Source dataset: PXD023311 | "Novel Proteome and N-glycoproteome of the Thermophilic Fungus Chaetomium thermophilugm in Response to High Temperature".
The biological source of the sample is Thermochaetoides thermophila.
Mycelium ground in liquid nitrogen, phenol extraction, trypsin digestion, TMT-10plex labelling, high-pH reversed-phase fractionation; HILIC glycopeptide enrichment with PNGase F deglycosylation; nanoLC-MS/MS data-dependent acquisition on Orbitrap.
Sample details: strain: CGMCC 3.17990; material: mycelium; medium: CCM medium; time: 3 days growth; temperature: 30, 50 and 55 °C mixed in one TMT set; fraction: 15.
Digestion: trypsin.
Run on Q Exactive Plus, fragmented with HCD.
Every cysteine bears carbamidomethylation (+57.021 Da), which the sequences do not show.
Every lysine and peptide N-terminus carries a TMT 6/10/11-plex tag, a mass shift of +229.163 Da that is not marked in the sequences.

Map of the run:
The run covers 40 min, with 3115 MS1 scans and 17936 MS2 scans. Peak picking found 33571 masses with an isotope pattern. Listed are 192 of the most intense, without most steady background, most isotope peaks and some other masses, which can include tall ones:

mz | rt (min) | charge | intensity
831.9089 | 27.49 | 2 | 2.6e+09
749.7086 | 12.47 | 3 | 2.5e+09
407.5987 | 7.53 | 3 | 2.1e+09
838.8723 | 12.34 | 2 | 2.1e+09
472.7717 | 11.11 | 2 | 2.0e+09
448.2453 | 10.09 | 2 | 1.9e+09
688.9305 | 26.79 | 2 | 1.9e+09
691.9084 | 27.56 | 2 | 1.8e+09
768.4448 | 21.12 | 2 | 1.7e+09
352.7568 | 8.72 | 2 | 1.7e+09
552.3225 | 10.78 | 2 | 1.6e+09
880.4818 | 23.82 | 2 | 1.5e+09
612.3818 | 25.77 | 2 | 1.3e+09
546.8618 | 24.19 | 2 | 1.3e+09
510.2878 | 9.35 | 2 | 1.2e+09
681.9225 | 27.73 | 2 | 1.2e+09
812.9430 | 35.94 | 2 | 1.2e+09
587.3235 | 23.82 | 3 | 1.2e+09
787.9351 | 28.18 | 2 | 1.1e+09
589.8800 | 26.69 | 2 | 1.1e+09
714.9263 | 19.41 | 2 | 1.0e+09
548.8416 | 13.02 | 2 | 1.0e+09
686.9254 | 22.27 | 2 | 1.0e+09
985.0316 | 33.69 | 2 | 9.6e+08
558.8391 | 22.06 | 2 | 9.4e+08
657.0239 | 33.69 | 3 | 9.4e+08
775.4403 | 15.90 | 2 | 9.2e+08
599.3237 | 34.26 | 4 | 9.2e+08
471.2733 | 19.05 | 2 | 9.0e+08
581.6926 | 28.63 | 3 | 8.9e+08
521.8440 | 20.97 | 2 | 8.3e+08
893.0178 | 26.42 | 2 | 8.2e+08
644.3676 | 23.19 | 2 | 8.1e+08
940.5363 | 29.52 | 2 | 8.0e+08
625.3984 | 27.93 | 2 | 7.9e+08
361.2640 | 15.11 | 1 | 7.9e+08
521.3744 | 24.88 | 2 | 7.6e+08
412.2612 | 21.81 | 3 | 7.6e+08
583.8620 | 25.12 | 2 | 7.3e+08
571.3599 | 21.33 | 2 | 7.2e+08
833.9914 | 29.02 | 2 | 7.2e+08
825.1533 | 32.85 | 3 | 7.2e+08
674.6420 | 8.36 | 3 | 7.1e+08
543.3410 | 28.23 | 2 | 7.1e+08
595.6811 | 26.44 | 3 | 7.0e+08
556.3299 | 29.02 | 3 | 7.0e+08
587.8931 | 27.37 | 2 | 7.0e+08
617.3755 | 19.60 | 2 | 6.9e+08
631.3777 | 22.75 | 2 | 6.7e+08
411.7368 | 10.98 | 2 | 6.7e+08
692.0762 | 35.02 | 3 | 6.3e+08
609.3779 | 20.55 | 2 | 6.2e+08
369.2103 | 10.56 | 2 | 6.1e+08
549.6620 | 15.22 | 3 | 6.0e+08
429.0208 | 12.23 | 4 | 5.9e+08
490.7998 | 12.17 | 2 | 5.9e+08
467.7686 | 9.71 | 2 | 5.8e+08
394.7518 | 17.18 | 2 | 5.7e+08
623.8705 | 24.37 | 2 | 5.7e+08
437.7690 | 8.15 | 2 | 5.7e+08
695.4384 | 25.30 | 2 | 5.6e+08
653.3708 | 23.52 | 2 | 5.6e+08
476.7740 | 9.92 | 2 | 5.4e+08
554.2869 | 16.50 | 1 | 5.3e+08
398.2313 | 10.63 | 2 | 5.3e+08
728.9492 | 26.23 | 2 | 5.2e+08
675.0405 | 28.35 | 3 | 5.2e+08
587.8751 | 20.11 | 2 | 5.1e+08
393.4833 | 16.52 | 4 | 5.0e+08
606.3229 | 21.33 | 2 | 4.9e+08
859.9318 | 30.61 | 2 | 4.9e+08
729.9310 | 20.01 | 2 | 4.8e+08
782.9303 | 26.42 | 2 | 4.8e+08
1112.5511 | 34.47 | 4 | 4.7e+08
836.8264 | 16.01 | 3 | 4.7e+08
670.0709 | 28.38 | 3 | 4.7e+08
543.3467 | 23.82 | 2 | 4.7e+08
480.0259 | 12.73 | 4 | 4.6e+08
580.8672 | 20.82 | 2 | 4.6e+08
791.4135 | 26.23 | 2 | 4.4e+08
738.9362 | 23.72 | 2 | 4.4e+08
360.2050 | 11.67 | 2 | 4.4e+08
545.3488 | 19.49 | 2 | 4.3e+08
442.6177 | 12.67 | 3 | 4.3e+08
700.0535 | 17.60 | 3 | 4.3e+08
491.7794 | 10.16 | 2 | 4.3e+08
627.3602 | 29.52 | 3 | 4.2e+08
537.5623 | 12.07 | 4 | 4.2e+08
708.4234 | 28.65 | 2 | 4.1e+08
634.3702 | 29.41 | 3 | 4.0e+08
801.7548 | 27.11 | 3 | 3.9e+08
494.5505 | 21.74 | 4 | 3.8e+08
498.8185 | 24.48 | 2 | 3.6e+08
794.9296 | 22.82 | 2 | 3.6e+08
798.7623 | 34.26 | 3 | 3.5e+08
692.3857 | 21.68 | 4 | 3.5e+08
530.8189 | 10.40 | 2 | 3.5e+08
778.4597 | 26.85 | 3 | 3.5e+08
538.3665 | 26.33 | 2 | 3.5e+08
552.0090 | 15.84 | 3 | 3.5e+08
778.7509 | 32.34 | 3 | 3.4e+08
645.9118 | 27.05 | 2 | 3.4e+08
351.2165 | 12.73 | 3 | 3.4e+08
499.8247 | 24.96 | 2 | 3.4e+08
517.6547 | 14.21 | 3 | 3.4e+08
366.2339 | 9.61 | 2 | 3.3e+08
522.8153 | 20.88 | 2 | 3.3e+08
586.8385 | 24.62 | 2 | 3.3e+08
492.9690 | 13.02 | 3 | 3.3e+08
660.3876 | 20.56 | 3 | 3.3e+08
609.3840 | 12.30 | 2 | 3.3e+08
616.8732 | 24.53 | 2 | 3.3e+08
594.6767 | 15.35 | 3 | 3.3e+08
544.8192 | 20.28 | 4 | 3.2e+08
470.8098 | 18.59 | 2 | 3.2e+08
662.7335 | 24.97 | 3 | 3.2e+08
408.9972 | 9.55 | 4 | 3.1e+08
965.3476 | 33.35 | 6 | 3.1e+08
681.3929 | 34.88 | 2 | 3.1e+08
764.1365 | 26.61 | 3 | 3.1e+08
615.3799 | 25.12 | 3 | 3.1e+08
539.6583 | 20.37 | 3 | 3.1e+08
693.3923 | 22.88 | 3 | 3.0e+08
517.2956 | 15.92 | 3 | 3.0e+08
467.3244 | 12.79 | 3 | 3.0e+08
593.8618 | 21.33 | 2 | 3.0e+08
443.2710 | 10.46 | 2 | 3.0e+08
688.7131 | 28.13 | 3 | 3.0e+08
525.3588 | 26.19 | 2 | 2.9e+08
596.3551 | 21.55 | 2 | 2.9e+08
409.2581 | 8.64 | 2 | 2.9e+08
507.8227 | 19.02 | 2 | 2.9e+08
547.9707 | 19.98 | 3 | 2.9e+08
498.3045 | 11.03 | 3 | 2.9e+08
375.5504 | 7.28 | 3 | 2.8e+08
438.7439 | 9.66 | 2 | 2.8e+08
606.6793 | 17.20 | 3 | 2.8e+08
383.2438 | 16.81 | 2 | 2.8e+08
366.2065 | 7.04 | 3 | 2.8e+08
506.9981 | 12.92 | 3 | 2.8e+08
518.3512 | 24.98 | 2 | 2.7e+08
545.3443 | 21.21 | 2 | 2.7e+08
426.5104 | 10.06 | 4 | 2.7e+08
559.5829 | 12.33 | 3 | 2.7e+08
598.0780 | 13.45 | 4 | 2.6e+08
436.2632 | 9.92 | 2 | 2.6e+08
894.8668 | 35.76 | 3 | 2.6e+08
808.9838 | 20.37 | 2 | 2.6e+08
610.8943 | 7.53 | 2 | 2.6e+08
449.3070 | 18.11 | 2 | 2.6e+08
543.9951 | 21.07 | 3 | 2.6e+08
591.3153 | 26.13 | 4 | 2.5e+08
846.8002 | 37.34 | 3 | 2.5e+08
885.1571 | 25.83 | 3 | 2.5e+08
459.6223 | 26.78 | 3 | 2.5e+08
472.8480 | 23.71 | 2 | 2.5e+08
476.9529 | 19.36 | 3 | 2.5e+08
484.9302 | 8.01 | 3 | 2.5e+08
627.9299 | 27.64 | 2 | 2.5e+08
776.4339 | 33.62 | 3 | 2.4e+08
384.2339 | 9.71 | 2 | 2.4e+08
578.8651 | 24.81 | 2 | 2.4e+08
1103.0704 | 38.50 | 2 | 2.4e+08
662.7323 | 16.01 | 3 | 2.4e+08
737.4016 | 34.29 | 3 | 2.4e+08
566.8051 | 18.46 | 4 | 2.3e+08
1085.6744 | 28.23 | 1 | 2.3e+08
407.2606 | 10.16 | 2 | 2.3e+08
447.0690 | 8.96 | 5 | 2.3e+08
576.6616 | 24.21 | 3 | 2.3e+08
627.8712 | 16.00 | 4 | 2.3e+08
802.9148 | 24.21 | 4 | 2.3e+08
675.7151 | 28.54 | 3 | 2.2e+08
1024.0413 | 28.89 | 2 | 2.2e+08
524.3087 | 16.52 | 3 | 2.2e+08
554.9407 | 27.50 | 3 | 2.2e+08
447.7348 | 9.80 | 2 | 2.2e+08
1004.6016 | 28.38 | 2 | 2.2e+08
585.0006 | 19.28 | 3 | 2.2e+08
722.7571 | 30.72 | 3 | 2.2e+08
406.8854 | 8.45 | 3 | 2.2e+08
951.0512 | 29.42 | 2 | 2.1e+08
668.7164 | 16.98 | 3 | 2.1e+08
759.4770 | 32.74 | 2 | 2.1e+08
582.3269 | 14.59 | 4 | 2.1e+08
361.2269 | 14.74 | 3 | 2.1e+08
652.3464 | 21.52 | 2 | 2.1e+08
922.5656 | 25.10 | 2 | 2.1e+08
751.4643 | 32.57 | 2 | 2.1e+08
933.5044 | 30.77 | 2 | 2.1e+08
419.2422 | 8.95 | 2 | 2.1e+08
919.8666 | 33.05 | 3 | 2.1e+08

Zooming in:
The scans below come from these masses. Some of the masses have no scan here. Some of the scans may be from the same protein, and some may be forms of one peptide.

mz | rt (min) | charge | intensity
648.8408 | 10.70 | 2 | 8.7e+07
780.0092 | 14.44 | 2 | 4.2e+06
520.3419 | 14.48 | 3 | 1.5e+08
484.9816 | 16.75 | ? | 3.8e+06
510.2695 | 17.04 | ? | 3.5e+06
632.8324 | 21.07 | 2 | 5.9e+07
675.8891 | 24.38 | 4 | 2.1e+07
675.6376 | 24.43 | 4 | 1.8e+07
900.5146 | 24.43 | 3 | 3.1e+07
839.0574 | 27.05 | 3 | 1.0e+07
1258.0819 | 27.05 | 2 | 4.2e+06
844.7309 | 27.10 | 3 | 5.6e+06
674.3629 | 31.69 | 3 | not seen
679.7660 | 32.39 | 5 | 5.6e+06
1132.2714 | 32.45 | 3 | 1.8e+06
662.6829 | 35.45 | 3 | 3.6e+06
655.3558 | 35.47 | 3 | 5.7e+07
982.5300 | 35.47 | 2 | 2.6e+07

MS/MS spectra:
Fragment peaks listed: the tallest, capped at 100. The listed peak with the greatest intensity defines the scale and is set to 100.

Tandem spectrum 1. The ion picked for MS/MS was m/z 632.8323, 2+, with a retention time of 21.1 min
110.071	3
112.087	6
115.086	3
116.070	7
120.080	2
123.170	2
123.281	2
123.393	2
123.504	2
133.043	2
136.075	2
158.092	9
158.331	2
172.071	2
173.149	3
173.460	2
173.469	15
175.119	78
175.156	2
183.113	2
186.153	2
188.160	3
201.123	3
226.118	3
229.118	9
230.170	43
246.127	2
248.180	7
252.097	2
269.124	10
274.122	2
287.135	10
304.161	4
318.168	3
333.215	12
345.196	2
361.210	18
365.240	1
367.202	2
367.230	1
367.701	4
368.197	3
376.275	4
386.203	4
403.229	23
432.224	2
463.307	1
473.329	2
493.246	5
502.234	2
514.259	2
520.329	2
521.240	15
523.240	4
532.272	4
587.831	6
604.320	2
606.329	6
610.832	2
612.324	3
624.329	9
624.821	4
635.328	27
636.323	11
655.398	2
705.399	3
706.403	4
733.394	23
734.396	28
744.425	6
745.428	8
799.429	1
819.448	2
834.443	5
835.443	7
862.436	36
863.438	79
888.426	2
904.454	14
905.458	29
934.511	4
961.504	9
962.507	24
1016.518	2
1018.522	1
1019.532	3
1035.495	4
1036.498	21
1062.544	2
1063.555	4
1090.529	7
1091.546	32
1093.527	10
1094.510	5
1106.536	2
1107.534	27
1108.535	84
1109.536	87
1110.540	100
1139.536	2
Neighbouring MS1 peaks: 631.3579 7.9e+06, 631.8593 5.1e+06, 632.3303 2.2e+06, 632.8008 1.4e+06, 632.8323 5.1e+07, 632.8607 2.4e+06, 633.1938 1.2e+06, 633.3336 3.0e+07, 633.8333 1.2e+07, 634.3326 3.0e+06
Interpreted peaks:
| m/z | ion |
|---|---|
| 112.087 | immonium R-NH3 |
| 133.043 | immonium C(cam) |
| 158.092 | y_1-NH3 |
| 175.119 | y_1 |
| 230.170 | intact tag |
| 287.135 | y_2-NH3 |
| 304.161 | y_2 |
| 333.215 | a_1 |
| 361.210 | b_1 |
| 386.203 | y_3-NH3 |
| 403.229 | y_3 |
| 493.246 | a_2 |
| 502.234 | CLVE internal |
| 514.259 | y_4-H2O |
| 521.240 | b_2 |
| 532.272 | y_4 |
| 606.329 | a_3 |
| 705.399 | a_4 |
| 733.394 | b_4 |
| 744.425 | y_6 |
| 834.443 | a_5 |
| 862.436 | b_5 |
| 904.454 | y_7 |
| 961.504 | b_6 |
Peptide candidates:
1. MCLVEVER (0.99)
Protein: NADH-ubiquinone oxidoreductase 78 kDa subunit, mitochondrial (CTHT_0005960, G0RYA1, Chaetomium thermophilum)

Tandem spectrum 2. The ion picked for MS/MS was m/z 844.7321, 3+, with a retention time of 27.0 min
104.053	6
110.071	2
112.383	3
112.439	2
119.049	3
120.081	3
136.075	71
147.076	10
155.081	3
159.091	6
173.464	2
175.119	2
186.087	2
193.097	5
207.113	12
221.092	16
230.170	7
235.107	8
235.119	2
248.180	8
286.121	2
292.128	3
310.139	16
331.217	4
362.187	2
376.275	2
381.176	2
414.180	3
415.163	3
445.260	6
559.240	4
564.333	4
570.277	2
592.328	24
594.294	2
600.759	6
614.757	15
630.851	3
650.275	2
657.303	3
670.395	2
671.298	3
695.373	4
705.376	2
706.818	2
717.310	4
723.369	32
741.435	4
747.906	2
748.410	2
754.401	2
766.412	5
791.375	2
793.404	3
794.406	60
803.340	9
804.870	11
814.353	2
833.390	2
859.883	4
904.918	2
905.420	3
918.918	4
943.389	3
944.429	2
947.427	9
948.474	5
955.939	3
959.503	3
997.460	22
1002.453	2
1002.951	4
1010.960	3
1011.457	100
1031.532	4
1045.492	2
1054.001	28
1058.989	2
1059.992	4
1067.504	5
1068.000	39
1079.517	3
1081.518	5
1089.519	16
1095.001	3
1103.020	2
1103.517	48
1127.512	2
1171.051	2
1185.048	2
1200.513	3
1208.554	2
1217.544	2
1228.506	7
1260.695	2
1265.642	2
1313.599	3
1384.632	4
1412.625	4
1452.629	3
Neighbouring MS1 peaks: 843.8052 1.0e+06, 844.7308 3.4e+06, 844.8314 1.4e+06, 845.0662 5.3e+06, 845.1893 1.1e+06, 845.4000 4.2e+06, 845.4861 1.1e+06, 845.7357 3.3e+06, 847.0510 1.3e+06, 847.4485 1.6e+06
Interpreted peaks:
| m/z | ion |
|---|---|
| 104.053 | immonium M |
| 120.081 | immonium F |
| 136.075 | immonium Y |
| 147.076 | y_2 |
| 230.170 | intact tag |
| 286.121 | PGM internal |
| 292.128 | y_3-H2O |
| 310.139 | y_3 |
| 331.217 | b_1 |
| 381.176 | y_4 |
| 415.163 | PGME internal |
| 445.260 | b_2 |
| 564.333 | a_3 |
| 592.328 | b_3 |
| 695.373 | a_4 |
| 723.369 | b_4 |
| 766.412 | a_5 |
| 794.406 | b_5 |
| 804.870 | b_12²⁺ |
| 948.474 | b_7 |
| 1079.517 | b_8 |
| 1208.554 | b_9 |
| 1452.629 | b_11 |
Peptide candidates:
1. TNFMAPGMEEDRPM[Oxidation]GQIAYGA with an M+1 precursor (0.85)
2. none of these (0.15)
Protein: NADH-ubiquinone oxidoreductase 78 kDa subunit, mitochondrial (CTHT_0005960, G0RYA1, Chaetomium thermophilum)

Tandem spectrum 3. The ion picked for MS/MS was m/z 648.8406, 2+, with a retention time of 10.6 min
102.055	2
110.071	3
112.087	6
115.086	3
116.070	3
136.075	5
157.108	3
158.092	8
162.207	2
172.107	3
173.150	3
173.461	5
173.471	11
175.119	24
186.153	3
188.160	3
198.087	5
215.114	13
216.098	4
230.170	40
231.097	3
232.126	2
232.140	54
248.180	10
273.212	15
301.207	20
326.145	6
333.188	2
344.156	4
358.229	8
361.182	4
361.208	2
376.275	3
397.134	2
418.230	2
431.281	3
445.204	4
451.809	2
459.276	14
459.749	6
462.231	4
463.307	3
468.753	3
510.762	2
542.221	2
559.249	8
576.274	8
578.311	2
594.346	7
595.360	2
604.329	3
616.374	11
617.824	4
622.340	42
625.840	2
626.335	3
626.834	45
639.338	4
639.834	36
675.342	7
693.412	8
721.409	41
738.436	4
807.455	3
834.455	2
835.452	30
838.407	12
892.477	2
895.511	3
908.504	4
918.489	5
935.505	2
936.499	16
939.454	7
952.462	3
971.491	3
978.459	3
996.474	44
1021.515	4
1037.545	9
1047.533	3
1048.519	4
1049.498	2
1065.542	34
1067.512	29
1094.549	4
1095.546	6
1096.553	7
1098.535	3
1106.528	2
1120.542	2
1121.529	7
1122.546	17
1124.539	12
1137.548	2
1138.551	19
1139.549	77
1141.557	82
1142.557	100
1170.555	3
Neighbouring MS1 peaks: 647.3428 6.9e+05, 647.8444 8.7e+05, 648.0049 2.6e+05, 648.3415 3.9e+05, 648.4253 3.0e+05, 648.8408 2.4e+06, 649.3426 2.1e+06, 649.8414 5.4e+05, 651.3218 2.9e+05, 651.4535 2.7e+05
Interpreted peaks:
| m/z | ion |
|---|---|
| 102.055 | immonium E |
| 112.087 | immonium R-NH3 |
| 136.075 | immonium Y |
| 157.108 | y_1-H2O |
| 158.092 | y_1-NH3 |
| 175.119 | y_1 |
| 198.087 | NT-H2O internal |
| 215.114 | y_2-NH3 |
| 216.098 | NT internal |
| 230.170 | intact tag |
| 231.097 | TE internal |
| 232.140 | y_2 |
| 273.212 | a_1 |
| 301.207 | b_1 |
| 344.156 | y_3-NH3 |
| 358.229 | b_2 |
| 361.182 | y_3 |
| 431.281 | a_3 |
| 445.204 | y_4-NH3 |
| 459.276 | b_3 |
| 462.231 | y_4 |
| 559.249 | y_5-NH3 |
| 576.274 | y_5 |
| 594.346 | a_4 |
| 604.329 | b_4-H2O |
| 622.340 | b_4 |
| 639.834 | parent-H2O²⁺ |
| 675.342 | y_6 |
| 693.412 | a_5 |
| 721.409 | b_5 |
| 807.455 | a_6 |
| 835.452 | b_6 |
| 838.407 | y_7 |
| 908.504 | a_7 |
| 918.489 | b_7-H2O |
| 936.499 | b_7 |
| 939.454 | y_8 |
| 978.459 | y_9-H2O |
| 996.474 | y_9 |
| 1037.545 | a_8 |
| 1047.533 | b_8-H2O |
| 1048.519 | b_8-NH3 |
| 1065.542 | b_8 |
Peptide candidates:
1. AGTYVNTEGR (0.99)
Protein: NADH-ubiquinone oxidoreductase 78 kDa subunit, mitochondrial (CTHT_0005960, G0RYA1, Chaetomium thermophilum)

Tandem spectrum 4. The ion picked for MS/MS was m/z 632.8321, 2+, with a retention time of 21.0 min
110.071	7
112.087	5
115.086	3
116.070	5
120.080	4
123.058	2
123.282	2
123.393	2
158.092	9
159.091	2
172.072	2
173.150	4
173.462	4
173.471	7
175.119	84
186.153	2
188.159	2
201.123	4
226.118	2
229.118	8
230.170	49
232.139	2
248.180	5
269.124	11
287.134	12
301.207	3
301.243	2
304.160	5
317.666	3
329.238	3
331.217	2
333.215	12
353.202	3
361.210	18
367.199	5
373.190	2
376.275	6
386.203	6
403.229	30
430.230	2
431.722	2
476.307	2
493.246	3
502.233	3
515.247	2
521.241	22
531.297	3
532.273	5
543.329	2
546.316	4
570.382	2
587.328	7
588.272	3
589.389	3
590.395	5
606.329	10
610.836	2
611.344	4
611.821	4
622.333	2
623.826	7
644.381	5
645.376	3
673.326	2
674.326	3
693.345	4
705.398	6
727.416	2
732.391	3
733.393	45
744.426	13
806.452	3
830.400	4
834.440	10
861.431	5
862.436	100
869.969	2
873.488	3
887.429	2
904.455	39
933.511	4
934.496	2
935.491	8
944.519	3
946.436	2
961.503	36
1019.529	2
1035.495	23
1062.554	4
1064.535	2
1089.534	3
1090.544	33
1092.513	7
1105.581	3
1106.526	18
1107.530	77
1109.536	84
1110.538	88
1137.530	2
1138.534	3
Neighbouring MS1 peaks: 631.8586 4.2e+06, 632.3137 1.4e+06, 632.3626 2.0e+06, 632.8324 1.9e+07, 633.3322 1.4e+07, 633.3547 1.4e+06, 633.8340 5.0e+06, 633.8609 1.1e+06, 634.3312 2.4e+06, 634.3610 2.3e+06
Same precursor as scan 1 and at about the same time. Recurring here: that scan's b_5, b_6, y_1, y_2, y_3, y_4, y_6 and y_7.
Interpreted peaks:
| m/z | ion |
|---|---|
| 112.087 | immonium R-NH3 |
| 158.092 | y_1-NH3 |
| 175.119 | y_1 |
| 201.123 | VE-CO internal |
| 229.118 | VE internal |
| 230.170 | intact tag |
| 287.134 | y_2-NH3 |
| 304.160 | y_2 |
| 333.215 | a_1 |
| 361.210 | b_1 |
| 373.190 | CLV internal |
| 386.203 | y_3-NH3 |
| 403.229 | y_3 |
| 493.246 | a_2 |
| 502.233 | CLVE internal |
| 515.247 | y_4-NH3 |
| 521.241 | b_2 |
| 532.273 | y_4 |
| 606.329 | a_3 |
| 623.826 | parent-H2O²⁺ |
| 705.398 | a_4 |
| 733.393 | b_4 |
| 744.426 | y_6 |
| 834.440 | a_5 |
| 862.436 | b_5 |
| 887.429 | y_7-NH3 |
| 904.455 | y_7 |
| 933.511 | a_6 |
| 961.503 | b_6 |
| 1062.554 | a_7 |
| 1090.544 | b_7 |
Peptide candidates:
1. MCLVEVER (0.99)
Protein: NADH-ubiquinone oxidoreductase 78 kDa subunit, mitochondrial (CTHT_0005960, G0RYA1, Chaetomium thermophilum)
Looks chimeric with: TEALTQAFR, charge 2, m/z 633.36; its peaks: b_3 531.297, y_5 622.333, b_4 644.381, y_7 806.452, b_6 873.488, y_8 935.491, b_7 944.519

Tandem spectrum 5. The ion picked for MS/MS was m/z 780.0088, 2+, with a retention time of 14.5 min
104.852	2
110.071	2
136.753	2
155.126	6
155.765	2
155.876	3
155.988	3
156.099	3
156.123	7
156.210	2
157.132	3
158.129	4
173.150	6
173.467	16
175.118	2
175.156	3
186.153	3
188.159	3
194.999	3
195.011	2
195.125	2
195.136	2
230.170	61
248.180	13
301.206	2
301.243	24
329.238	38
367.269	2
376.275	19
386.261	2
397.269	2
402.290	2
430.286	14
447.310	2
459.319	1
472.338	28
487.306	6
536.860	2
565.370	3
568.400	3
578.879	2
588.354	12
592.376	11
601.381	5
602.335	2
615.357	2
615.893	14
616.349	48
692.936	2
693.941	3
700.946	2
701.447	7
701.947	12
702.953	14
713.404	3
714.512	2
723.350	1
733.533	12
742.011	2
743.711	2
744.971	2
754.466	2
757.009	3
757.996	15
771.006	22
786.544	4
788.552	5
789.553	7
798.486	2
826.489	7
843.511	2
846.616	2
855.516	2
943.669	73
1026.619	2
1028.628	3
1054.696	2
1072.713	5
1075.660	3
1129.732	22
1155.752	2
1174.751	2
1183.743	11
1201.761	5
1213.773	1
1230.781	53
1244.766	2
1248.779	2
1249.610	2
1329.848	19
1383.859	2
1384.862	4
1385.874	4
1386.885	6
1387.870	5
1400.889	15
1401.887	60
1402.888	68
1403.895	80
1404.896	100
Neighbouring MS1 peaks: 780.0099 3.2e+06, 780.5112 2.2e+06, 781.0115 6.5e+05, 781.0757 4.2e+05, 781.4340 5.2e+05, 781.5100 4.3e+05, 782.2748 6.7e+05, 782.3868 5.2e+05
Interpreted peaks:
| m/z | ion |
|---|---|
| 230.170 | intact tag |
| 301.243 | a_1 |
| 329.238 | b_1 |
| 376.275 | y_1 |
| 402.290 | a_2 |
| 430.286 | b_2 |
| 472.338 | y_4²⁺ |
| 487.306 | b_3 |
| 536.860 | y_5²⁺ |
| 565.370 | y_6²⁺ |
| 568.400 | PLK internal |
| 588.354 | a_4 |
| 592.376 | b_7²⁺ |
| 615.893 | y_7²⁺ |
| 616.349 | b_4 |
| 713.404 | b_5 |
| 733.533 | y_2 |
| 771.006 | parent-H2O²⁺ |
| 798.486 | a_6 |
| 826.489 | b_6 |
| 846.616 | y_3 |
| 943.669 | y_4 |
| 1054.696 | y_5-H2O |
| 1072.713 | y_5 |
| 1129.732 | y_6 |
| 1155.752 | a_7 |
| 1183.743 | b_7 |
| 1230.781 | y_7 |
Peptide candidates:
1. VTGEPLKK (0.99)
Protein: NADH-ubiquinone oxidoreductase 78 kDa subunit, mitochondrial (CTHT_0005960, G0RYA1, Chaetomium thermophilum)

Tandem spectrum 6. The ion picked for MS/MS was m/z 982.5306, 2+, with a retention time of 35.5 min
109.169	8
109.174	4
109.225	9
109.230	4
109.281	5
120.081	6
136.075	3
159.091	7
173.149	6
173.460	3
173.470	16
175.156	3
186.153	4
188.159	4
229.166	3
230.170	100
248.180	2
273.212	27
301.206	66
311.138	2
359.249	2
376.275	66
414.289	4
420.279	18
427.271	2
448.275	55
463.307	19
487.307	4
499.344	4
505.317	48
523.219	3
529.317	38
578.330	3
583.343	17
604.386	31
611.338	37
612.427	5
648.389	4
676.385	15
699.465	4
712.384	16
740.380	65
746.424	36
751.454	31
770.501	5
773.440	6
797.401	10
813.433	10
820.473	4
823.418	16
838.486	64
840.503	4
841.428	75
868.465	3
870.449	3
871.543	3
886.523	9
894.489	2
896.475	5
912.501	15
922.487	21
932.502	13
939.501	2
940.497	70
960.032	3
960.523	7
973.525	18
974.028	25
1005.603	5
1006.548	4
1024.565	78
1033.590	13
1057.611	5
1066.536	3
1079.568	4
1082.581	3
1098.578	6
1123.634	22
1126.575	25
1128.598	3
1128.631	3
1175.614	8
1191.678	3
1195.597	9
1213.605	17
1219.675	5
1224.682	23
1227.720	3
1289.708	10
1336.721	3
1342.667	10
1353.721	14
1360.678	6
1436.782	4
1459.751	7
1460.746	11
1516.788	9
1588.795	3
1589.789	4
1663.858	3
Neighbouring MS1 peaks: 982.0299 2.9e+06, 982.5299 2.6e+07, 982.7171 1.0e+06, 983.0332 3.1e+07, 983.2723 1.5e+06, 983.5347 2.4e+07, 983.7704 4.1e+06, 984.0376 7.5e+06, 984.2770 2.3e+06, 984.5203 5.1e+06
Interpreted peaks:
| m/z | ion |
|---|---|
| 120.081 | immonium F |
| 136.075 | immonium Y |
| 159.091 | immonium W |
| 230.170 | intact tag |
| 273.212 | a_1 |
| 301.206 | b_1 |
| 311.138 | FY internal |
| 359.249 | y_1-NH3 |
| 376.275 | y_1 |
| 420.279 | a_2 |
| 448.275 | b_2 |
| 487.307 | y_2-H2O |
| 505.317 | y_2 |
| 583.343 | a_3 |
| 604.386 | y_3 |
| 611.338 | b_3 |
| 712.384 | a_4 |
| 740.380 | b_4 |
| 751.454 | y_4 |
| 813.433 | a_5 |
| 820.473 | y_5-H2O |
| 823.418 | b_5-H2O |
| 838.486 | y_5 |
| 841.428 | b_5 |
| 912.501 | a_6 |
| 922.487 | b_6-H2O |
| 940.497 | b_6 |
| 973.525 | parent-H2O²⁺ |
| 974.028 | parent-H2O²⁺+i |
| 1006.548 | y_6-H2O |
| 1024.565 | y_6 |
| 1098.578 | a_7 |
| 1123.634 | y_7 |
| 1126.575 | b_7 |
| 1195.597 | b_8-H2O |
| 1213.605 | b_8 |
| 1224.682 | y_8 |
| 1342.667 | b_9-H2O |
| 1353.721 | y_9 |
| 1360.678 | b_9 |
| 1459.751 | b_10 |
| 1460.746 | b_10+i |
| 1516.788 | y_10 |
| 1588.795 | b_11 |
| 1589.789 | b_11+i |
| 1663.858 | y_11 |
Peptide candidates:
1. AFYETVWSFVEK (0.99)
Protein: NADH-ubiquinone oxidoreductase 78 kDa subunit, mitochondrial (CTHT_0005960, G0RYA1, Chaetomium thermophilum)

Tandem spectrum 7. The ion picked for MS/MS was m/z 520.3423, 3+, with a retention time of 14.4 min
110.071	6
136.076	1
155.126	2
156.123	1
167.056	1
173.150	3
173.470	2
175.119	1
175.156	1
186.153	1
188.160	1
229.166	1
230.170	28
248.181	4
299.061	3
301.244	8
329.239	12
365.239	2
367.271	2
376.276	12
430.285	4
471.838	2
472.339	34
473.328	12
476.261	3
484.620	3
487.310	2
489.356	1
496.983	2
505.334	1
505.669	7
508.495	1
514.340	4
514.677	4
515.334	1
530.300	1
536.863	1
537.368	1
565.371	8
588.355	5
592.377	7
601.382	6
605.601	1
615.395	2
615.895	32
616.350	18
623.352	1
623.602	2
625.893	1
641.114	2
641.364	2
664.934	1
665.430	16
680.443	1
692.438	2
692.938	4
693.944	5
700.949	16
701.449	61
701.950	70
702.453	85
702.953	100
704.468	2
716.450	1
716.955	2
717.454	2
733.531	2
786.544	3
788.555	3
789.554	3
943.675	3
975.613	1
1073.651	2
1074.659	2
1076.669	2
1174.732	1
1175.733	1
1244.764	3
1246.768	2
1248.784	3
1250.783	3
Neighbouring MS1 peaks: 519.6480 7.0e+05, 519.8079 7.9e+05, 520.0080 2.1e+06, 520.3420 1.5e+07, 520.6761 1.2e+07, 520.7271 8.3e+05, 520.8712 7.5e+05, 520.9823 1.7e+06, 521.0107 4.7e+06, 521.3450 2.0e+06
Same neutral mass as scan 5, in a different charge state and at about the same time. The peaks in common include scan 5's b_7²⁺, y_1, y_2, y_4, y_4²⁺, y_5²⁺, y_6²⁺ and y_7²⁺.
Interpreted peaks:
| m/z | ion |
|---|---|
| 230.170 | intact tag |
| 301.244 | a_1 |
| 329.239 | b_1 |
| 367.271 | y_2²⁺ |
| 376.276 | y_1 |
| 430.285 | b_2 |
| 472.339 | y_4²⁺ |
| 487.310 | b_3 |
| 514.340 | parent-H2O³⁺ |
| 514.677 | parent-H2O³⁺+i |
| 536.863 | y_5²⁺ |
| 537.368 | y_5²⁺+i |
| 565.371 | y_6²⁺ |
| 588.355 | a_4 |
| 592.377 | b_7²⁺ |
| 615.895 | y_7²⁺ |
| 616.350 | b_4 |
| 733.531 | y_2 |
| 943.675 | y_4 |
Peptide candidates:
1. VTGEPLKK (0.99)
Protein: NADH-ubiquinone oxidoreductase 78 kDa subunit, mitochondrial (CTHT_0005960, G0RYA1, Chaetomium thermophilum)

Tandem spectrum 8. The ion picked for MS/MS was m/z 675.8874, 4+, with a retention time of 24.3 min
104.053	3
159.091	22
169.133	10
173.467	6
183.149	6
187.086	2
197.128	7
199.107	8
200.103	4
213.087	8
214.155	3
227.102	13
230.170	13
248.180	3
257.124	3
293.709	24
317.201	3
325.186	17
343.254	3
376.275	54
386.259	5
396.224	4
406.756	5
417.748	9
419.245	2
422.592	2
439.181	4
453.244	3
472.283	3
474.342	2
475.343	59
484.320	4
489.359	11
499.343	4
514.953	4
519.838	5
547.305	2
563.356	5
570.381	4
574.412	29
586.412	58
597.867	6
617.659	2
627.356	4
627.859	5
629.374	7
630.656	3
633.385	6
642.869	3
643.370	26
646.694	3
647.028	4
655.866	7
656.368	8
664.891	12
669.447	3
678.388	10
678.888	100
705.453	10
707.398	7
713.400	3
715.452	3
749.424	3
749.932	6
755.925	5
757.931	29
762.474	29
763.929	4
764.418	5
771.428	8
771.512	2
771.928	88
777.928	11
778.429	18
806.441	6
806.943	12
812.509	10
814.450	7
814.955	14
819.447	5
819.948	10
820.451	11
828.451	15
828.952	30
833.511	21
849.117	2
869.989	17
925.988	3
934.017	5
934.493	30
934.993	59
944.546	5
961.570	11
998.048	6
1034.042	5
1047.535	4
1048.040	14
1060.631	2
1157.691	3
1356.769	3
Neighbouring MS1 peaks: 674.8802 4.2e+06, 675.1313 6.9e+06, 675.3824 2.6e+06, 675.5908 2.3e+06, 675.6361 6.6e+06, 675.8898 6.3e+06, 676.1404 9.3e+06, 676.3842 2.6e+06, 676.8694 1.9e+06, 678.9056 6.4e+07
Interpreted peaks:
| m/z | ion |
|---|---|
| 104.053 | immonium M |
| 159.091 | immonium W |
| 169.133 | PV-CO internal |
| 197.128 | PV internal |
| 200.103 | QA internal |
| 230.170 | intact tag |
| 257.124 | QAG internal |
| 317.201 | b_1 |
| 325.186 | PVQ internal |
| 376.275 | y_1 |
| 386.259 | b_3²⁺ |
| 396.224 | PVQA internal |
| 453.244 | PVQAG internal |
| 475.343 | y_2 |
| 484.320 | b_5²⁺ |
| 519.838 | b_6²⁺ |
| 563.356 | b_7²⁺ |
| 574.412 | y_3 |
| 643.370 | b_8²⁺ |
| 678.888 | b_9²⁺ |
| 705.453 | y_4 |
| 762.474 | y_5 |
| 771.512 | b_3 |
| 771.928 | b_10²⁺ |
| 820.451 | b_11²⁺ |
| 833.511 | y_6 |
| 869.989 | b_12²⁺ |
| 934.017 | b_13²⁺ |
| 944.546 | y_7-NH3 |
| 961.570 | y_7 |
| 998.048 | b_15²⁺ |
| 1060.631 | y_8 |
| 1157.691 | y_9 |
| 1356.769 | b_9 |
Peptide candidates:
1. SPKPVASCAWPVQAGMVVK with an M+1 precursor (0.99)
Protein: NADH-ubiquinone oxidoreductase 78 kDa subunit, mitochondrial (CTHT_0005960, G0RYA1, Chaetomium thermophilum)

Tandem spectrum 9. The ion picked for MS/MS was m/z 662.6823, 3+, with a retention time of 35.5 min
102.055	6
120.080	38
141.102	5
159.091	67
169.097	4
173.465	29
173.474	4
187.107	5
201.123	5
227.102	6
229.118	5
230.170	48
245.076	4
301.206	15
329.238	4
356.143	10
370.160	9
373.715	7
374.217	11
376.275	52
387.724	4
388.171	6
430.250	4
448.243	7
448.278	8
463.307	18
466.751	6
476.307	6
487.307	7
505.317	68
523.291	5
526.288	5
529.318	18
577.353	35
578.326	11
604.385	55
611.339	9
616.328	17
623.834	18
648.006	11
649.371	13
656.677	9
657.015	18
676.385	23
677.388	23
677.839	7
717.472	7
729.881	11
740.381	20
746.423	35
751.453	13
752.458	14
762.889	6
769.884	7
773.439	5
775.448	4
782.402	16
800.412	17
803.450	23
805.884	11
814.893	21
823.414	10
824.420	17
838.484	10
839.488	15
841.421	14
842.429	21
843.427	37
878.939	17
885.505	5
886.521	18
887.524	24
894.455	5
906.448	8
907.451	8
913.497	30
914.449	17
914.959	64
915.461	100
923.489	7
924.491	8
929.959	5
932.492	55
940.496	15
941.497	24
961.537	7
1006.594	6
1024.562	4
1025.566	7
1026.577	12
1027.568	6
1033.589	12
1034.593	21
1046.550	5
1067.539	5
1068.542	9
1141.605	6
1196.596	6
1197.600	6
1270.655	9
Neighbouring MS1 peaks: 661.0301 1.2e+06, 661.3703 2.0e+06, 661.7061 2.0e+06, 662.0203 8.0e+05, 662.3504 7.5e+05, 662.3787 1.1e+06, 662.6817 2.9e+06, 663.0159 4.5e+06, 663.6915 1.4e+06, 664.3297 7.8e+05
Interpreted peaks: nothing assigned
Peptide candidates: none found

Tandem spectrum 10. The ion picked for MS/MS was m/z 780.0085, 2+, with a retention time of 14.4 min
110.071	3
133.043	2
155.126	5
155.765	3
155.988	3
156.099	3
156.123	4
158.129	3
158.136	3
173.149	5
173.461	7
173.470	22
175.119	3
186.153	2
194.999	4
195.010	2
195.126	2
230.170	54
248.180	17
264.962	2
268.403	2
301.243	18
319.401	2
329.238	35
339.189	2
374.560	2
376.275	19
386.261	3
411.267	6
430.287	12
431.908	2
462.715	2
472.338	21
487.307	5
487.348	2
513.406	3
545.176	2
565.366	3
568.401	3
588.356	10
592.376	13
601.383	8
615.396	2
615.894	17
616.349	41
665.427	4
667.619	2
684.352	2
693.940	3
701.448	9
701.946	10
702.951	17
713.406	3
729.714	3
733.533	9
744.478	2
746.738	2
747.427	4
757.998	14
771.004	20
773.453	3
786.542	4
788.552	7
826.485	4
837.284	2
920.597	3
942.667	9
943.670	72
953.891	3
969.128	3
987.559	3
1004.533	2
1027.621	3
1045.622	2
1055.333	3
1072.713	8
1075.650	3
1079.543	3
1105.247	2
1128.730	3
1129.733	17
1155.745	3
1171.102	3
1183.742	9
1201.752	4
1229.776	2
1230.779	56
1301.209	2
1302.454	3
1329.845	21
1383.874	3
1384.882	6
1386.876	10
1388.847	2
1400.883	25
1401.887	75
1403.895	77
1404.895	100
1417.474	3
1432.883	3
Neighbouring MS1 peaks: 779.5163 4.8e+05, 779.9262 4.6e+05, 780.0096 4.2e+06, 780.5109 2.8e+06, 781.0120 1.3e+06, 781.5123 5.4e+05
The same precursor as scan 5 and at about the same time. Recurring here: scan 5's y_2, y_4, y_4²⁺, y_5, y_6, y_6²⁺, y_7 and y_7²⁺.
Interpreted peaks:
| m/z | ion |
|---|---|
| 230.170 | intact tag |
| 301.243 | a_1 |
| 329.238 | b_1 |
| 376.275 | y_1 |
| 430.287 | b_2 |
| 472.338 | y_4²⁺ |
| 487.307 | b_3 |
| 565.366 | y_6²⁺ |
| 568.401 | PLK internal |
| 588.356 | a_4 |
| 592.376 | b_7²⁺ |
| 615.894 | y_7²⁺ |
| 616.349 | b_4 |
| 713.406 | b_5 |
| 733.533 | y_2 |
| 771.004 | parent-H2O²⁺ |
| 826.485 | b_6 |
| 943.670 | y_4 |
| 1072.713 | y_5 |
| 1129.733 | y_6 |
| 1155.745 | a_7 |
| 1183.742 | b_7 |
| 1230.779 | y_7 |
Peptide candidates:
1. VTGEPLKK (0.99)
Protein: NADH-ubiquinone oxidoreductase 78 kDa subunit, mitochondrial (CTHT_0005960, G0RYA1, Chaetomium thermophilum)

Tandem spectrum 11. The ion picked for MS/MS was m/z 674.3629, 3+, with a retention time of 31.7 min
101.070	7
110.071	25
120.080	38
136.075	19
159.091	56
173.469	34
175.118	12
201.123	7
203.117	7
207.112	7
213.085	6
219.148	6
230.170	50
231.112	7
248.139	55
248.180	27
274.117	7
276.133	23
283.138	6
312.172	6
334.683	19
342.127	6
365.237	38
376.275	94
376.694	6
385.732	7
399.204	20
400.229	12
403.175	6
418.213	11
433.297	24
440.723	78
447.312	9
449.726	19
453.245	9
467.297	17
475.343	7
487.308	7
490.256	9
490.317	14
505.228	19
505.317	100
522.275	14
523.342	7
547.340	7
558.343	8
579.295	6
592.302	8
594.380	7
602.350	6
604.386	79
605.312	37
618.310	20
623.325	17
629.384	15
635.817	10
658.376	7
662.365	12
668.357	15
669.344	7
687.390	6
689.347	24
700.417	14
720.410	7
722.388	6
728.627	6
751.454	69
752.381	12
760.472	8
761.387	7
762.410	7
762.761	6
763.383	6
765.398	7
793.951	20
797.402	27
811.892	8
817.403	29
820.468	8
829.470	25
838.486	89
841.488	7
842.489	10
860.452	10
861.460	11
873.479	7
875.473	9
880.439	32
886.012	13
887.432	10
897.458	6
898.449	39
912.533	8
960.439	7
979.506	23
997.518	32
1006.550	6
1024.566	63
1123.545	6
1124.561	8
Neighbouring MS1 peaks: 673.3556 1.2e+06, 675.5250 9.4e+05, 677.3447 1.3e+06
Interpreted peaks: nothing assigned
Peptide candidates: not identified

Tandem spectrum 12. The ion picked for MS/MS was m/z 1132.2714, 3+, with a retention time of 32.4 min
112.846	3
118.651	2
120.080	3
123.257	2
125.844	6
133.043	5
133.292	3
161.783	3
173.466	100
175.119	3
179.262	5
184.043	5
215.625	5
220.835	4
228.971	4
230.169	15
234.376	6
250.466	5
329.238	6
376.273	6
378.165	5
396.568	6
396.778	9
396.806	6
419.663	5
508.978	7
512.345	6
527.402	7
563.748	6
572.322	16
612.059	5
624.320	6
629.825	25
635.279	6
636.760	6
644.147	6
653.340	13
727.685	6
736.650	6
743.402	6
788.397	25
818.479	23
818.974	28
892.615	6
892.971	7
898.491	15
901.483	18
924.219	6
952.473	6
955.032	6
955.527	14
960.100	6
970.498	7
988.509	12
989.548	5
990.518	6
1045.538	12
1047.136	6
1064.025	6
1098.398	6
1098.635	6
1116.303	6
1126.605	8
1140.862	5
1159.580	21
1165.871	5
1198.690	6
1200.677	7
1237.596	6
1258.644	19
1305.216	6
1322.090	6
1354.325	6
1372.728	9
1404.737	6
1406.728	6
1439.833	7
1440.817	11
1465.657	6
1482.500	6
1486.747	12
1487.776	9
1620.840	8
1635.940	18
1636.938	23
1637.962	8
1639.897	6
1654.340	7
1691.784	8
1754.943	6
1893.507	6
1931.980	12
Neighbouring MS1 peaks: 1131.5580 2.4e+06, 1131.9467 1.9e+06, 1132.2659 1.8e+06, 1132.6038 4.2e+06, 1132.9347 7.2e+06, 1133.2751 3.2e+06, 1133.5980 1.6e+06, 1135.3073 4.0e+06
Interpreted peaks:
| m/z | ion |
|---|---|
| 120.080 | immonium F |
| 133.043 | immonium C(cam) |
| 175.119 | y_1 |
| 230.169 | intact tag |
| 572.322 | b_3 |
| 653.340 | y_5 |
| 788.397 | b_5 |
| 818.479 | y_13²⁺ |
| 818.974 | y_13²⁺+i |
| 898.491 | y_14²⁺ |
| 901.483 | b_6 |
| 955.032 | y_15²⁺ |
| 955.527 | y_15²⁺+i |
| 970.498 | b_7-H2O |
| 988.509 | b_7 |
| 1045.538 | b_8 |
| 1126.605 | parent-NH3³⁺ |
| 1159.580 | b_9 |
| 1198.690 | y_8 |
| 1258.644 | b_10 |
| 1439.833 | y_11 |
| 1486.747 | b_12 |
| 1635.940 | y_13 |
| 1636.938 | y_13+i |
Peptide candidates:
1. NLDSELSGNVIDLCPVGALTSKPYAFR (0.99)
Protein: NADH-ubiquinone oxidoreductase 78 kDa subunit, mitochondrial (CTHT_0005960, G0RYA1, Chaetomium thermophilum)

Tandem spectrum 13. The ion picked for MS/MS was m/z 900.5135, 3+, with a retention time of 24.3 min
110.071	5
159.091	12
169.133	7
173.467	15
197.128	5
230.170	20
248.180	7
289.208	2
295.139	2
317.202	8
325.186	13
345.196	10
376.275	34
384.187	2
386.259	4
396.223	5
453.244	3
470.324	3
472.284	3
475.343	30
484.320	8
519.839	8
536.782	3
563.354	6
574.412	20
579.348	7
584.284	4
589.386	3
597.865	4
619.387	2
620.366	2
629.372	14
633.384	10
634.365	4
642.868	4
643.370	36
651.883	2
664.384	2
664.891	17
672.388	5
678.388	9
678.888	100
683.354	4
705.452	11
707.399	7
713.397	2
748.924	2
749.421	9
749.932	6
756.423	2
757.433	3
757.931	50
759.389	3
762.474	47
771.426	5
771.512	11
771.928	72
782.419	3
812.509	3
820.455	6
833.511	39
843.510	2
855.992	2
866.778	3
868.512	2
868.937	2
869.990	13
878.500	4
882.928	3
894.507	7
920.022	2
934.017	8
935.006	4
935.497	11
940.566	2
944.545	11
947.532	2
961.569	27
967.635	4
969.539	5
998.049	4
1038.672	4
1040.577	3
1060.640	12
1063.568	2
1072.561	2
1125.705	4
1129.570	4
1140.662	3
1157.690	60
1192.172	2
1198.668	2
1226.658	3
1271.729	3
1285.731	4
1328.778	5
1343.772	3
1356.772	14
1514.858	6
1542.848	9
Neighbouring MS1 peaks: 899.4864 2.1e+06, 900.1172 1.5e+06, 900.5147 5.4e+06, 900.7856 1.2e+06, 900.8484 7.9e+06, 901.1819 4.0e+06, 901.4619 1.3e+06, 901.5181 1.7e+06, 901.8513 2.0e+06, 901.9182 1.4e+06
Interpreted peaks:
| m/z | ion |
|---|---|
| 159.091 | immonium W |
| 169.133 | PV-CO internal |
| 197.128 | PV internal |
| 230.170 | intact tag |
| 289.208 | a_1 |
| 317.202 | b_1 |
| 325.186 | PVQ internal |
| 376.275 | y_1 |
| 386.259 | b_3²⁺ |
| 396.223 | PVQA internal |
| 453.244 | PVQAG internal |
| 475.343 | y_2 |
| 484.320 | b_5²⁺ |
| 519.839 | b_6²⁺ |
| 563.354 | b_7²⁺ |
| 574.412 | y_3 |
| 579.348 | y_9²⁺ |
| 584.284 | PVQAGM internal |
| 634.365 | b_8-H2O²⁺ |
| 643.370 | b_8²⁺ |
| 672.388 | y_10²⁺ |
| 678.888 | b_9²⁺ |
| 705.452 | y_4 |
| 762.474 | y_5 |
| 771.512 | b_3 |
| 771.928 | b_10²⁺ |
| 820.455 | b_11²⁺ |
| 833.511 | y_6 |
| 869.990 | b_12²⁺ |
| 894.507 | parent-H2O³⁺ |
| 934.017 | b_13²⁺ |
| 944.545 | y_7-NH3 |
| 961.569 | y_7 |
| 967.635 | b_5 |
| 969.539 | b_14²⁺ |
| 998.049 | b_15²⁺ |
| 1038.672 | b_6 |
| 1060.640 | y_8 |
| 1063.568 | b_16²⁺ |
| 1125.705 | b_7 |
| 1140.662 | y_9-NH3 |
| 1157.690 | y_9 |
| 1192.172 | y_18²⁺ |
| 1285.731 | b_8 |
| 1328.778 | a_9 |
| 1343.772 | y_10 |
| 1356.772 | b_9 |
| 1514.858 | a_10 |
| 1542.848 | b_10 |
Peptide candidates:
1. SPKPVASCAWPVQAGMVVK (0.99)
Protein: NADH-ubiquinone oxidoreductase 78 kDa subunit, mitochondrial (CTHT_0005960, G0RYA1, Chaetomium thermophilum)

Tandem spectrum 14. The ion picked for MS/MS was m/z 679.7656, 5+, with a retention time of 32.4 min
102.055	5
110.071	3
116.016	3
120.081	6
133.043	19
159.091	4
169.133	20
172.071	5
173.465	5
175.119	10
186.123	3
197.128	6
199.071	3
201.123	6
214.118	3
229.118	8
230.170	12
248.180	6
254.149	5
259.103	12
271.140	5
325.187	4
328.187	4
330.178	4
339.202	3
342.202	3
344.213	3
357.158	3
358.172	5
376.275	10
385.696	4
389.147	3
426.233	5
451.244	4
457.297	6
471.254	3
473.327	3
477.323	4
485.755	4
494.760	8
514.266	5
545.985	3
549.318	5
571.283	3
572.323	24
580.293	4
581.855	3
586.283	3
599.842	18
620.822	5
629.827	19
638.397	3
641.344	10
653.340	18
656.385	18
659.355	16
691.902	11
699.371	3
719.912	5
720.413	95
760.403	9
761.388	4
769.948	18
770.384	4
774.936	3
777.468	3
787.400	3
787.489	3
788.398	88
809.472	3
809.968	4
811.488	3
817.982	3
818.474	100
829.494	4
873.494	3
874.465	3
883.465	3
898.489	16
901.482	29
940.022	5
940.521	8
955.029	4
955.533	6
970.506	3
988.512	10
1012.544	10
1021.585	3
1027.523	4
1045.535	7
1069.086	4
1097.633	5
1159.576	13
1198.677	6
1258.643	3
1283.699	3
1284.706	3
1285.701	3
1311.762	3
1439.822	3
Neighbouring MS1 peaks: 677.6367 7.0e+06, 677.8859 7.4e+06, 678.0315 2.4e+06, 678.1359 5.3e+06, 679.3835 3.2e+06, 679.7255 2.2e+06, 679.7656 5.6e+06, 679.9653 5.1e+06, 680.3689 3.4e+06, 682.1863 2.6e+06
The same neutral mass as scan 12, at another charge and at about the same time. Shared peaks include scan 12's b_10, y_1, y_5, y_8, y_11, y_13²⁺, y_14²⁺ and y_15²⁺.
Interpreted peaks:
| m/z | ion |
|---|---|
| 102.055 | immonium E |
| 120.081 | immonium F |
| 133.043 | immonium C(cam) |
| 169.133 | PV-CO internal |
| 172.071 | GN internal |
| 175.119 | y_1 |
| 186.123 | NV-CO internal |
| 197.128 | PV internal |
| 201.123 | LS internal |
| 214.118 | NV internal |
| 229.118 | LD internal |
| 230.170 | intact tag |
| 254.149 | PVG internal |
| 259.103 | SGN internal |
| 271.140 | GNV internal |
| 325.187 | PVGA internal |
| 328.187 | VID internal |
| 342.202 | IDL internal |
| 344.213 | b_1 |
| 357.158 | CPV internal |
| 358.172 | SGNV internal |
| 389.147 | DLC internal |
| 457.297 | b_2 |
| 545.985 | y_13³⁺ |
| 549.318 | y_7²⁺ |
| 572.323 | b_3 |
| 599.842 | y_8²⁺ |
| 641.344 | b_4-H2O |
| 653.340 | y_5 |
| 656.385 | y_9²⁺ |
| 659.355 | b_4 |
| 691.902 | y_10²⁺ |
| 720.413 | y_11²⁺ |
| 760.403 | a_5 |
| 769.948 | y_12²⁺ |
| 770.384 | b_5-H2O |
| 788.398 | b_5 |
| 809.472 | y_13-H2O²⁺ |
| 809.968 | y_13-NH3²⁺ |
| 818.474 | y_13²⁺ |
| 883.465 | b_6-H2O |
| 898.489 | y_14²⁺ |
| 901.482 | b_6 |
| 955.029 | y_15²⁺ |
| 955.533 | y_15²⁺+i |
| 970.506 | b_7-H2O |
| 988.512 | b_7 |
| 1012.544 | y_16²⁺ |
| 1027.523 | b_8-H2O |
| 1045.535 | b_8 |
| 1069.086 | y_17²⁺ |
| 1097.633 | y_7 |
| 1159.576 | b_9 |
| 1198.677 | y_8 |
| 1258.643 | b_10 |
| 1311.762 | y_9 |
| 1439.822 | y_11 |
Peptide candidates:
1. NLDSELSGNVIDLCPVGALTSKPYAFR (0.99)
Protein: NADH-ubiquinone oxidoreductase 78 kDa subunit, mitochondrial (CTHT_0005960, G0RYA1, Chaetomium thermophilum)

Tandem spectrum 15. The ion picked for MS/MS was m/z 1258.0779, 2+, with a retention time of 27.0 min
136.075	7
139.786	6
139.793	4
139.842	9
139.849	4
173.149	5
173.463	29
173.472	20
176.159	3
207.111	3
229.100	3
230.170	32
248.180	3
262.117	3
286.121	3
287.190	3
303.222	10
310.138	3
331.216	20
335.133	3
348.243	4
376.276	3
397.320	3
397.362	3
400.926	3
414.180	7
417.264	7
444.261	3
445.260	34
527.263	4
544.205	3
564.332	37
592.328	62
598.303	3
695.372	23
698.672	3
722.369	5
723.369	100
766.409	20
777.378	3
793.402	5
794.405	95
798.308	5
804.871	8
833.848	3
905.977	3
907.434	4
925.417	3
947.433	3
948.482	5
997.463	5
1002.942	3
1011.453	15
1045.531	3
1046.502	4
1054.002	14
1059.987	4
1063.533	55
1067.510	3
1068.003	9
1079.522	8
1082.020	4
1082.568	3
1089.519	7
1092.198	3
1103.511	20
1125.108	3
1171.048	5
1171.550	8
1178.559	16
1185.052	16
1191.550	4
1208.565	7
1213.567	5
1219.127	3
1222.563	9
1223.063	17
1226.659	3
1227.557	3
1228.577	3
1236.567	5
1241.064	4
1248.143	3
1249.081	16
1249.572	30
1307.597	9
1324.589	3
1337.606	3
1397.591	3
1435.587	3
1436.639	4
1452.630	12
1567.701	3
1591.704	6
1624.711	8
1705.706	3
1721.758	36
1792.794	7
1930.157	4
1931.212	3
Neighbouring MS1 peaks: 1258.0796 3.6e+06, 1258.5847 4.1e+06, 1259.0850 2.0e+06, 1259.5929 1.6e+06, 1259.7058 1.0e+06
Interpreted peaks:
| m/z | ion |
|---|---|
| 136.075 | immonium Y |
| 229.100 | PM internal |
| 230.170 | intact tag |
| 262.117 | NF internal |
| 286.121 | PGM internal |
| 303.222 | a_1 |
| 310.138 | y_3 |
| 331.216 | b_1 |
| 414.180 | PMGQ internal |
| 417.264 | a_2 |
| 445.260 | b_2 |
| 527.263 | PMGQI internal |
| 544.205 | PGMEE internal |
| 564.332 | a_3 |
| 592.328 | b_3 |
| 598.303 | PMGQIA internal |
| 695.372 | a_4 |
| 723.369 | b_4 |
| 766.409 | a_5 |
| 777.378 | b_5-NH3 |
| 794.405 | b_5 |
| 804.871 | b_12²⁺ |
| 907.434 | y_9 |
| 947.433 | b_15²⁺ |
| 948.482 | b_7 |
| 1002.942 | b_16-NH3²⁺ |
| 1011.453 | b_16²⁺ |
| 1046.502 | y_10-NH3 |
| 1063.533 | y_10 |
| 1068.003 | b_17²⁺ |
| 1079.522 | b_8 |
| 1103.511 | b_18²⁺ |
| 1178.559 | y_11 |
| 1185.052 | b_19²⁺ |
| 1191.550 | b_9-NH3 |
| 1208.565 | b_9 |
| 1213.567 | b_20²⁺ |
| 1249.081 | parent-H2O²⁺ |
| 1249.572 | parent-NH3²⁺ |
| 1307.597 | y_12 |
| 1337.606 | b_10 |
| 1435.587 | b_11-NH3 |
| 1436.639 | y_13 |
| 1452.630 | b_11 |
| 1567.701 | y_14 |
| 1591.704 | b_12-NH3 |
| 1624.711 | y_15 |
| 1721.758 | y_16 |
| 1792.794 | y_17 |
Peptide candidates:
1. TNFMAPGMEEDRPMGQIAYGA (0.99)
Protein: NADH-ubiquinone oxidoreductase 78 kDa subunit, mitochondrial (CTHT_0005960, G0RYA1, Chaetomium thermophilum)

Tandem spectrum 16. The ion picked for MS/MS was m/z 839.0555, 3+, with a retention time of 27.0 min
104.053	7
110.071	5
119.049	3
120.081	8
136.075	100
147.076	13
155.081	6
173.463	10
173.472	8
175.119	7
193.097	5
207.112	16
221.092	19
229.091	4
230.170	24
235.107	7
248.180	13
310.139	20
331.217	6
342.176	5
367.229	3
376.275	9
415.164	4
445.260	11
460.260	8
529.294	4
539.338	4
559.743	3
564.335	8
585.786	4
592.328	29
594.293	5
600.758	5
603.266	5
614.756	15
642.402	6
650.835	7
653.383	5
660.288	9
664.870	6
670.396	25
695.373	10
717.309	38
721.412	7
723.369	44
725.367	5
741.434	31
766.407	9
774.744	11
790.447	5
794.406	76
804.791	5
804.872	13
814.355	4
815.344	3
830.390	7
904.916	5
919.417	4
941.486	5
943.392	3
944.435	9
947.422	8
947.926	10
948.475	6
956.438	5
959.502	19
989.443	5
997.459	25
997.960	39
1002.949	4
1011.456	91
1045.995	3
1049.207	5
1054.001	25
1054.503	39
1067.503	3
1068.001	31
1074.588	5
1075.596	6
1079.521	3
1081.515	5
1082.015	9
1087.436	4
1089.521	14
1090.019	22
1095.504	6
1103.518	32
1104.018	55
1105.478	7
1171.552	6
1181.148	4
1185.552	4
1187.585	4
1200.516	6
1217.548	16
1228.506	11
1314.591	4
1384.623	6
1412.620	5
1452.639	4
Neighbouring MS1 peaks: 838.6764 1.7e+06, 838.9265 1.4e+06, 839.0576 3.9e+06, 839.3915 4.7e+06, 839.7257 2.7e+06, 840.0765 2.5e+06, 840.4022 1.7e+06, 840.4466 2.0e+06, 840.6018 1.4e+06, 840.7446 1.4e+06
Same neutral mass as scan 15, in a different charge state and at about the same time. Shared peaks include scan 15's b_8, b_11, b_12²⁺, b_15²⁺, b_16²⁺, b_17²⁺, b_18²⁺ and y_3.
Interpreted peaks:
| m/z | ion |
|---|---|
| 104.053 | immonium M |
| 120.081 | immonium F |
| 136.075 | immonium Y |
| 147.076 | y_2 |
| 230.170 | intact tag |
| 310.139 | y_3 |
| 331.217 | b_1 |
| 415.164 | PGME internal |
| 445.260 | b_2 |
| 564.335 | a_3 |
| 592.328 | b_3 |
| 695.373 | a_4 |
| 723.369 | b_4 |
| 766.407 | a_5 |
| 794.406 | b_5 |
| 804.872 | b_12²⁺ |
| 947.422 | b_15²⁺ |
| 947.926 | b_15²⁺+i |
| 948.475 | b_7 |
| 1002.949 | b_16-NH3²⁺ |
| 1011.456 | b_16²⁺ |
| 1068.001 | b_17²⁺ |
| 1079.521 | b_8 |
| 1103.518 | b_18²⁺ |
| 1104.018 | b_18²⁺+i |
| 1452.639 | b_11 |
Peptide candidates:
1. TNFMAPGMEEDRPMGQIAYGA (0.99)
Protein: NADH-ubiquinone oxidoreductase 78 kDa subunit, mitochondrial (CTHT_0005960, G0RYA1, Chaetomium thermophilum)

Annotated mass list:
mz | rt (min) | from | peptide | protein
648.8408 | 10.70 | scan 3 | AGTYVNTEGR | NADH-ubiquinone oxidoreductase 78 kDa subunit, mitochondrial (G0RYA1)
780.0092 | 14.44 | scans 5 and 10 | VTGEPLKK | NADH-ubiquinone oxidoreductase 78 kDa subunit, mitochondrial (G0RYA1)
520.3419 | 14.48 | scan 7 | VTGEPLKK | NADH-ubiquinone oxidoreductase 78 kDa subunit, mitochondrial (G0RYA1)
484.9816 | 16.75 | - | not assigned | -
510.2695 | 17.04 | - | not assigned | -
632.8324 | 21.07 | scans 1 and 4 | MCLVEVER | NADH-ubiquinone oxidoreductase 78 kDa subunit, mitochondrial (G0RYA1)
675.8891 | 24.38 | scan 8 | SPKPVASCAWPVQAGMVVK with an M+1 precursor | NADH-ubiquinone oxidoreductase 78 kDa subunit, mitochondrial (G0RYA1)
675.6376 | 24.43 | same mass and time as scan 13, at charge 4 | SPKPVASCAWPVQAGMVVK | NADH-ubiquinone oxidoreductase 78 kDa subunit, mitochondrial (G0RYA1)
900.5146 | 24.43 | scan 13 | SPKPVASCAWPVQAGMVVK | NADH-ubiquinone oxidoreductase 78 kDa subunit, mitochondrial (G0RYA1)
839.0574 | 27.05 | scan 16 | TNFMAPGMEEDRPMGQIAYGA | NADH-ubiquinone oxidoreductase 78 kDa subunit, mitochondrial (G0RYA1)
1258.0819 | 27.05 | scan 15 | TNFMAPGMEEDRPMGQIAYGA | NADH-ubiquinone oxidoreductase 78 kDa subunit, mitochondrial (G0RYA1)
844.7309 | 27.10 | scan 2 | TNFMAPGMEEDRPM[Oxidation]GQIAYGA with an M+1 precursor | NADH-ubiquinone oxidoreductase 78 kDa subunit, mitochondrial (G0RYA1)
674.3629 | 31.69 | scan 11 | not assigned | -
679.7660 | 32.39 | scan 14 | NLDSELSGNVIDLCPVGALTSKPYAFR | NADH-ubiquinone oxidoreductase 78 kDa subunit, mitochondrial (G0RYA1)
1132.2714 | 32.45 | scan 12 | NLDSELSGNVIDLCPVGALTSKPYAFR | NADH-ubiquinone oxidoreductase 78 kDa subunit, mitochondrial (G0RYA1)
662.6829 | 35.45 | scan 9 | not assigned | -
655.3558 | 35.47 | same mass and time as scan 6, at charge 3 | AFYETVWSFVEK | NADH-ubiquinone oxidoreductase 78 kDa subunit, mitochondrial (G0RYA1)
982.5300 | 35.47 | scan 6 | AFYETVWSFVEK | NADH-ubiquinone oxidoreductase 78 kDa subunit, mitochondrial (G0RYA1)

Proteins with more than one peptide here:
- Scans 1, 2, 3, 4, 5, 6, 7, 8, 10, 12, 13, 14, 15 and 16: 7 peptides of NADH-ubiquinone oxidoreductase 78 kDa subunit, mitochondrial (CTHT_0005960, G0RYA1, Chaetomium thermophilum). These scans cover residues 87-113, 225-251, 501-512, 603-612, 691-698 and 730-750 of its 750 residues.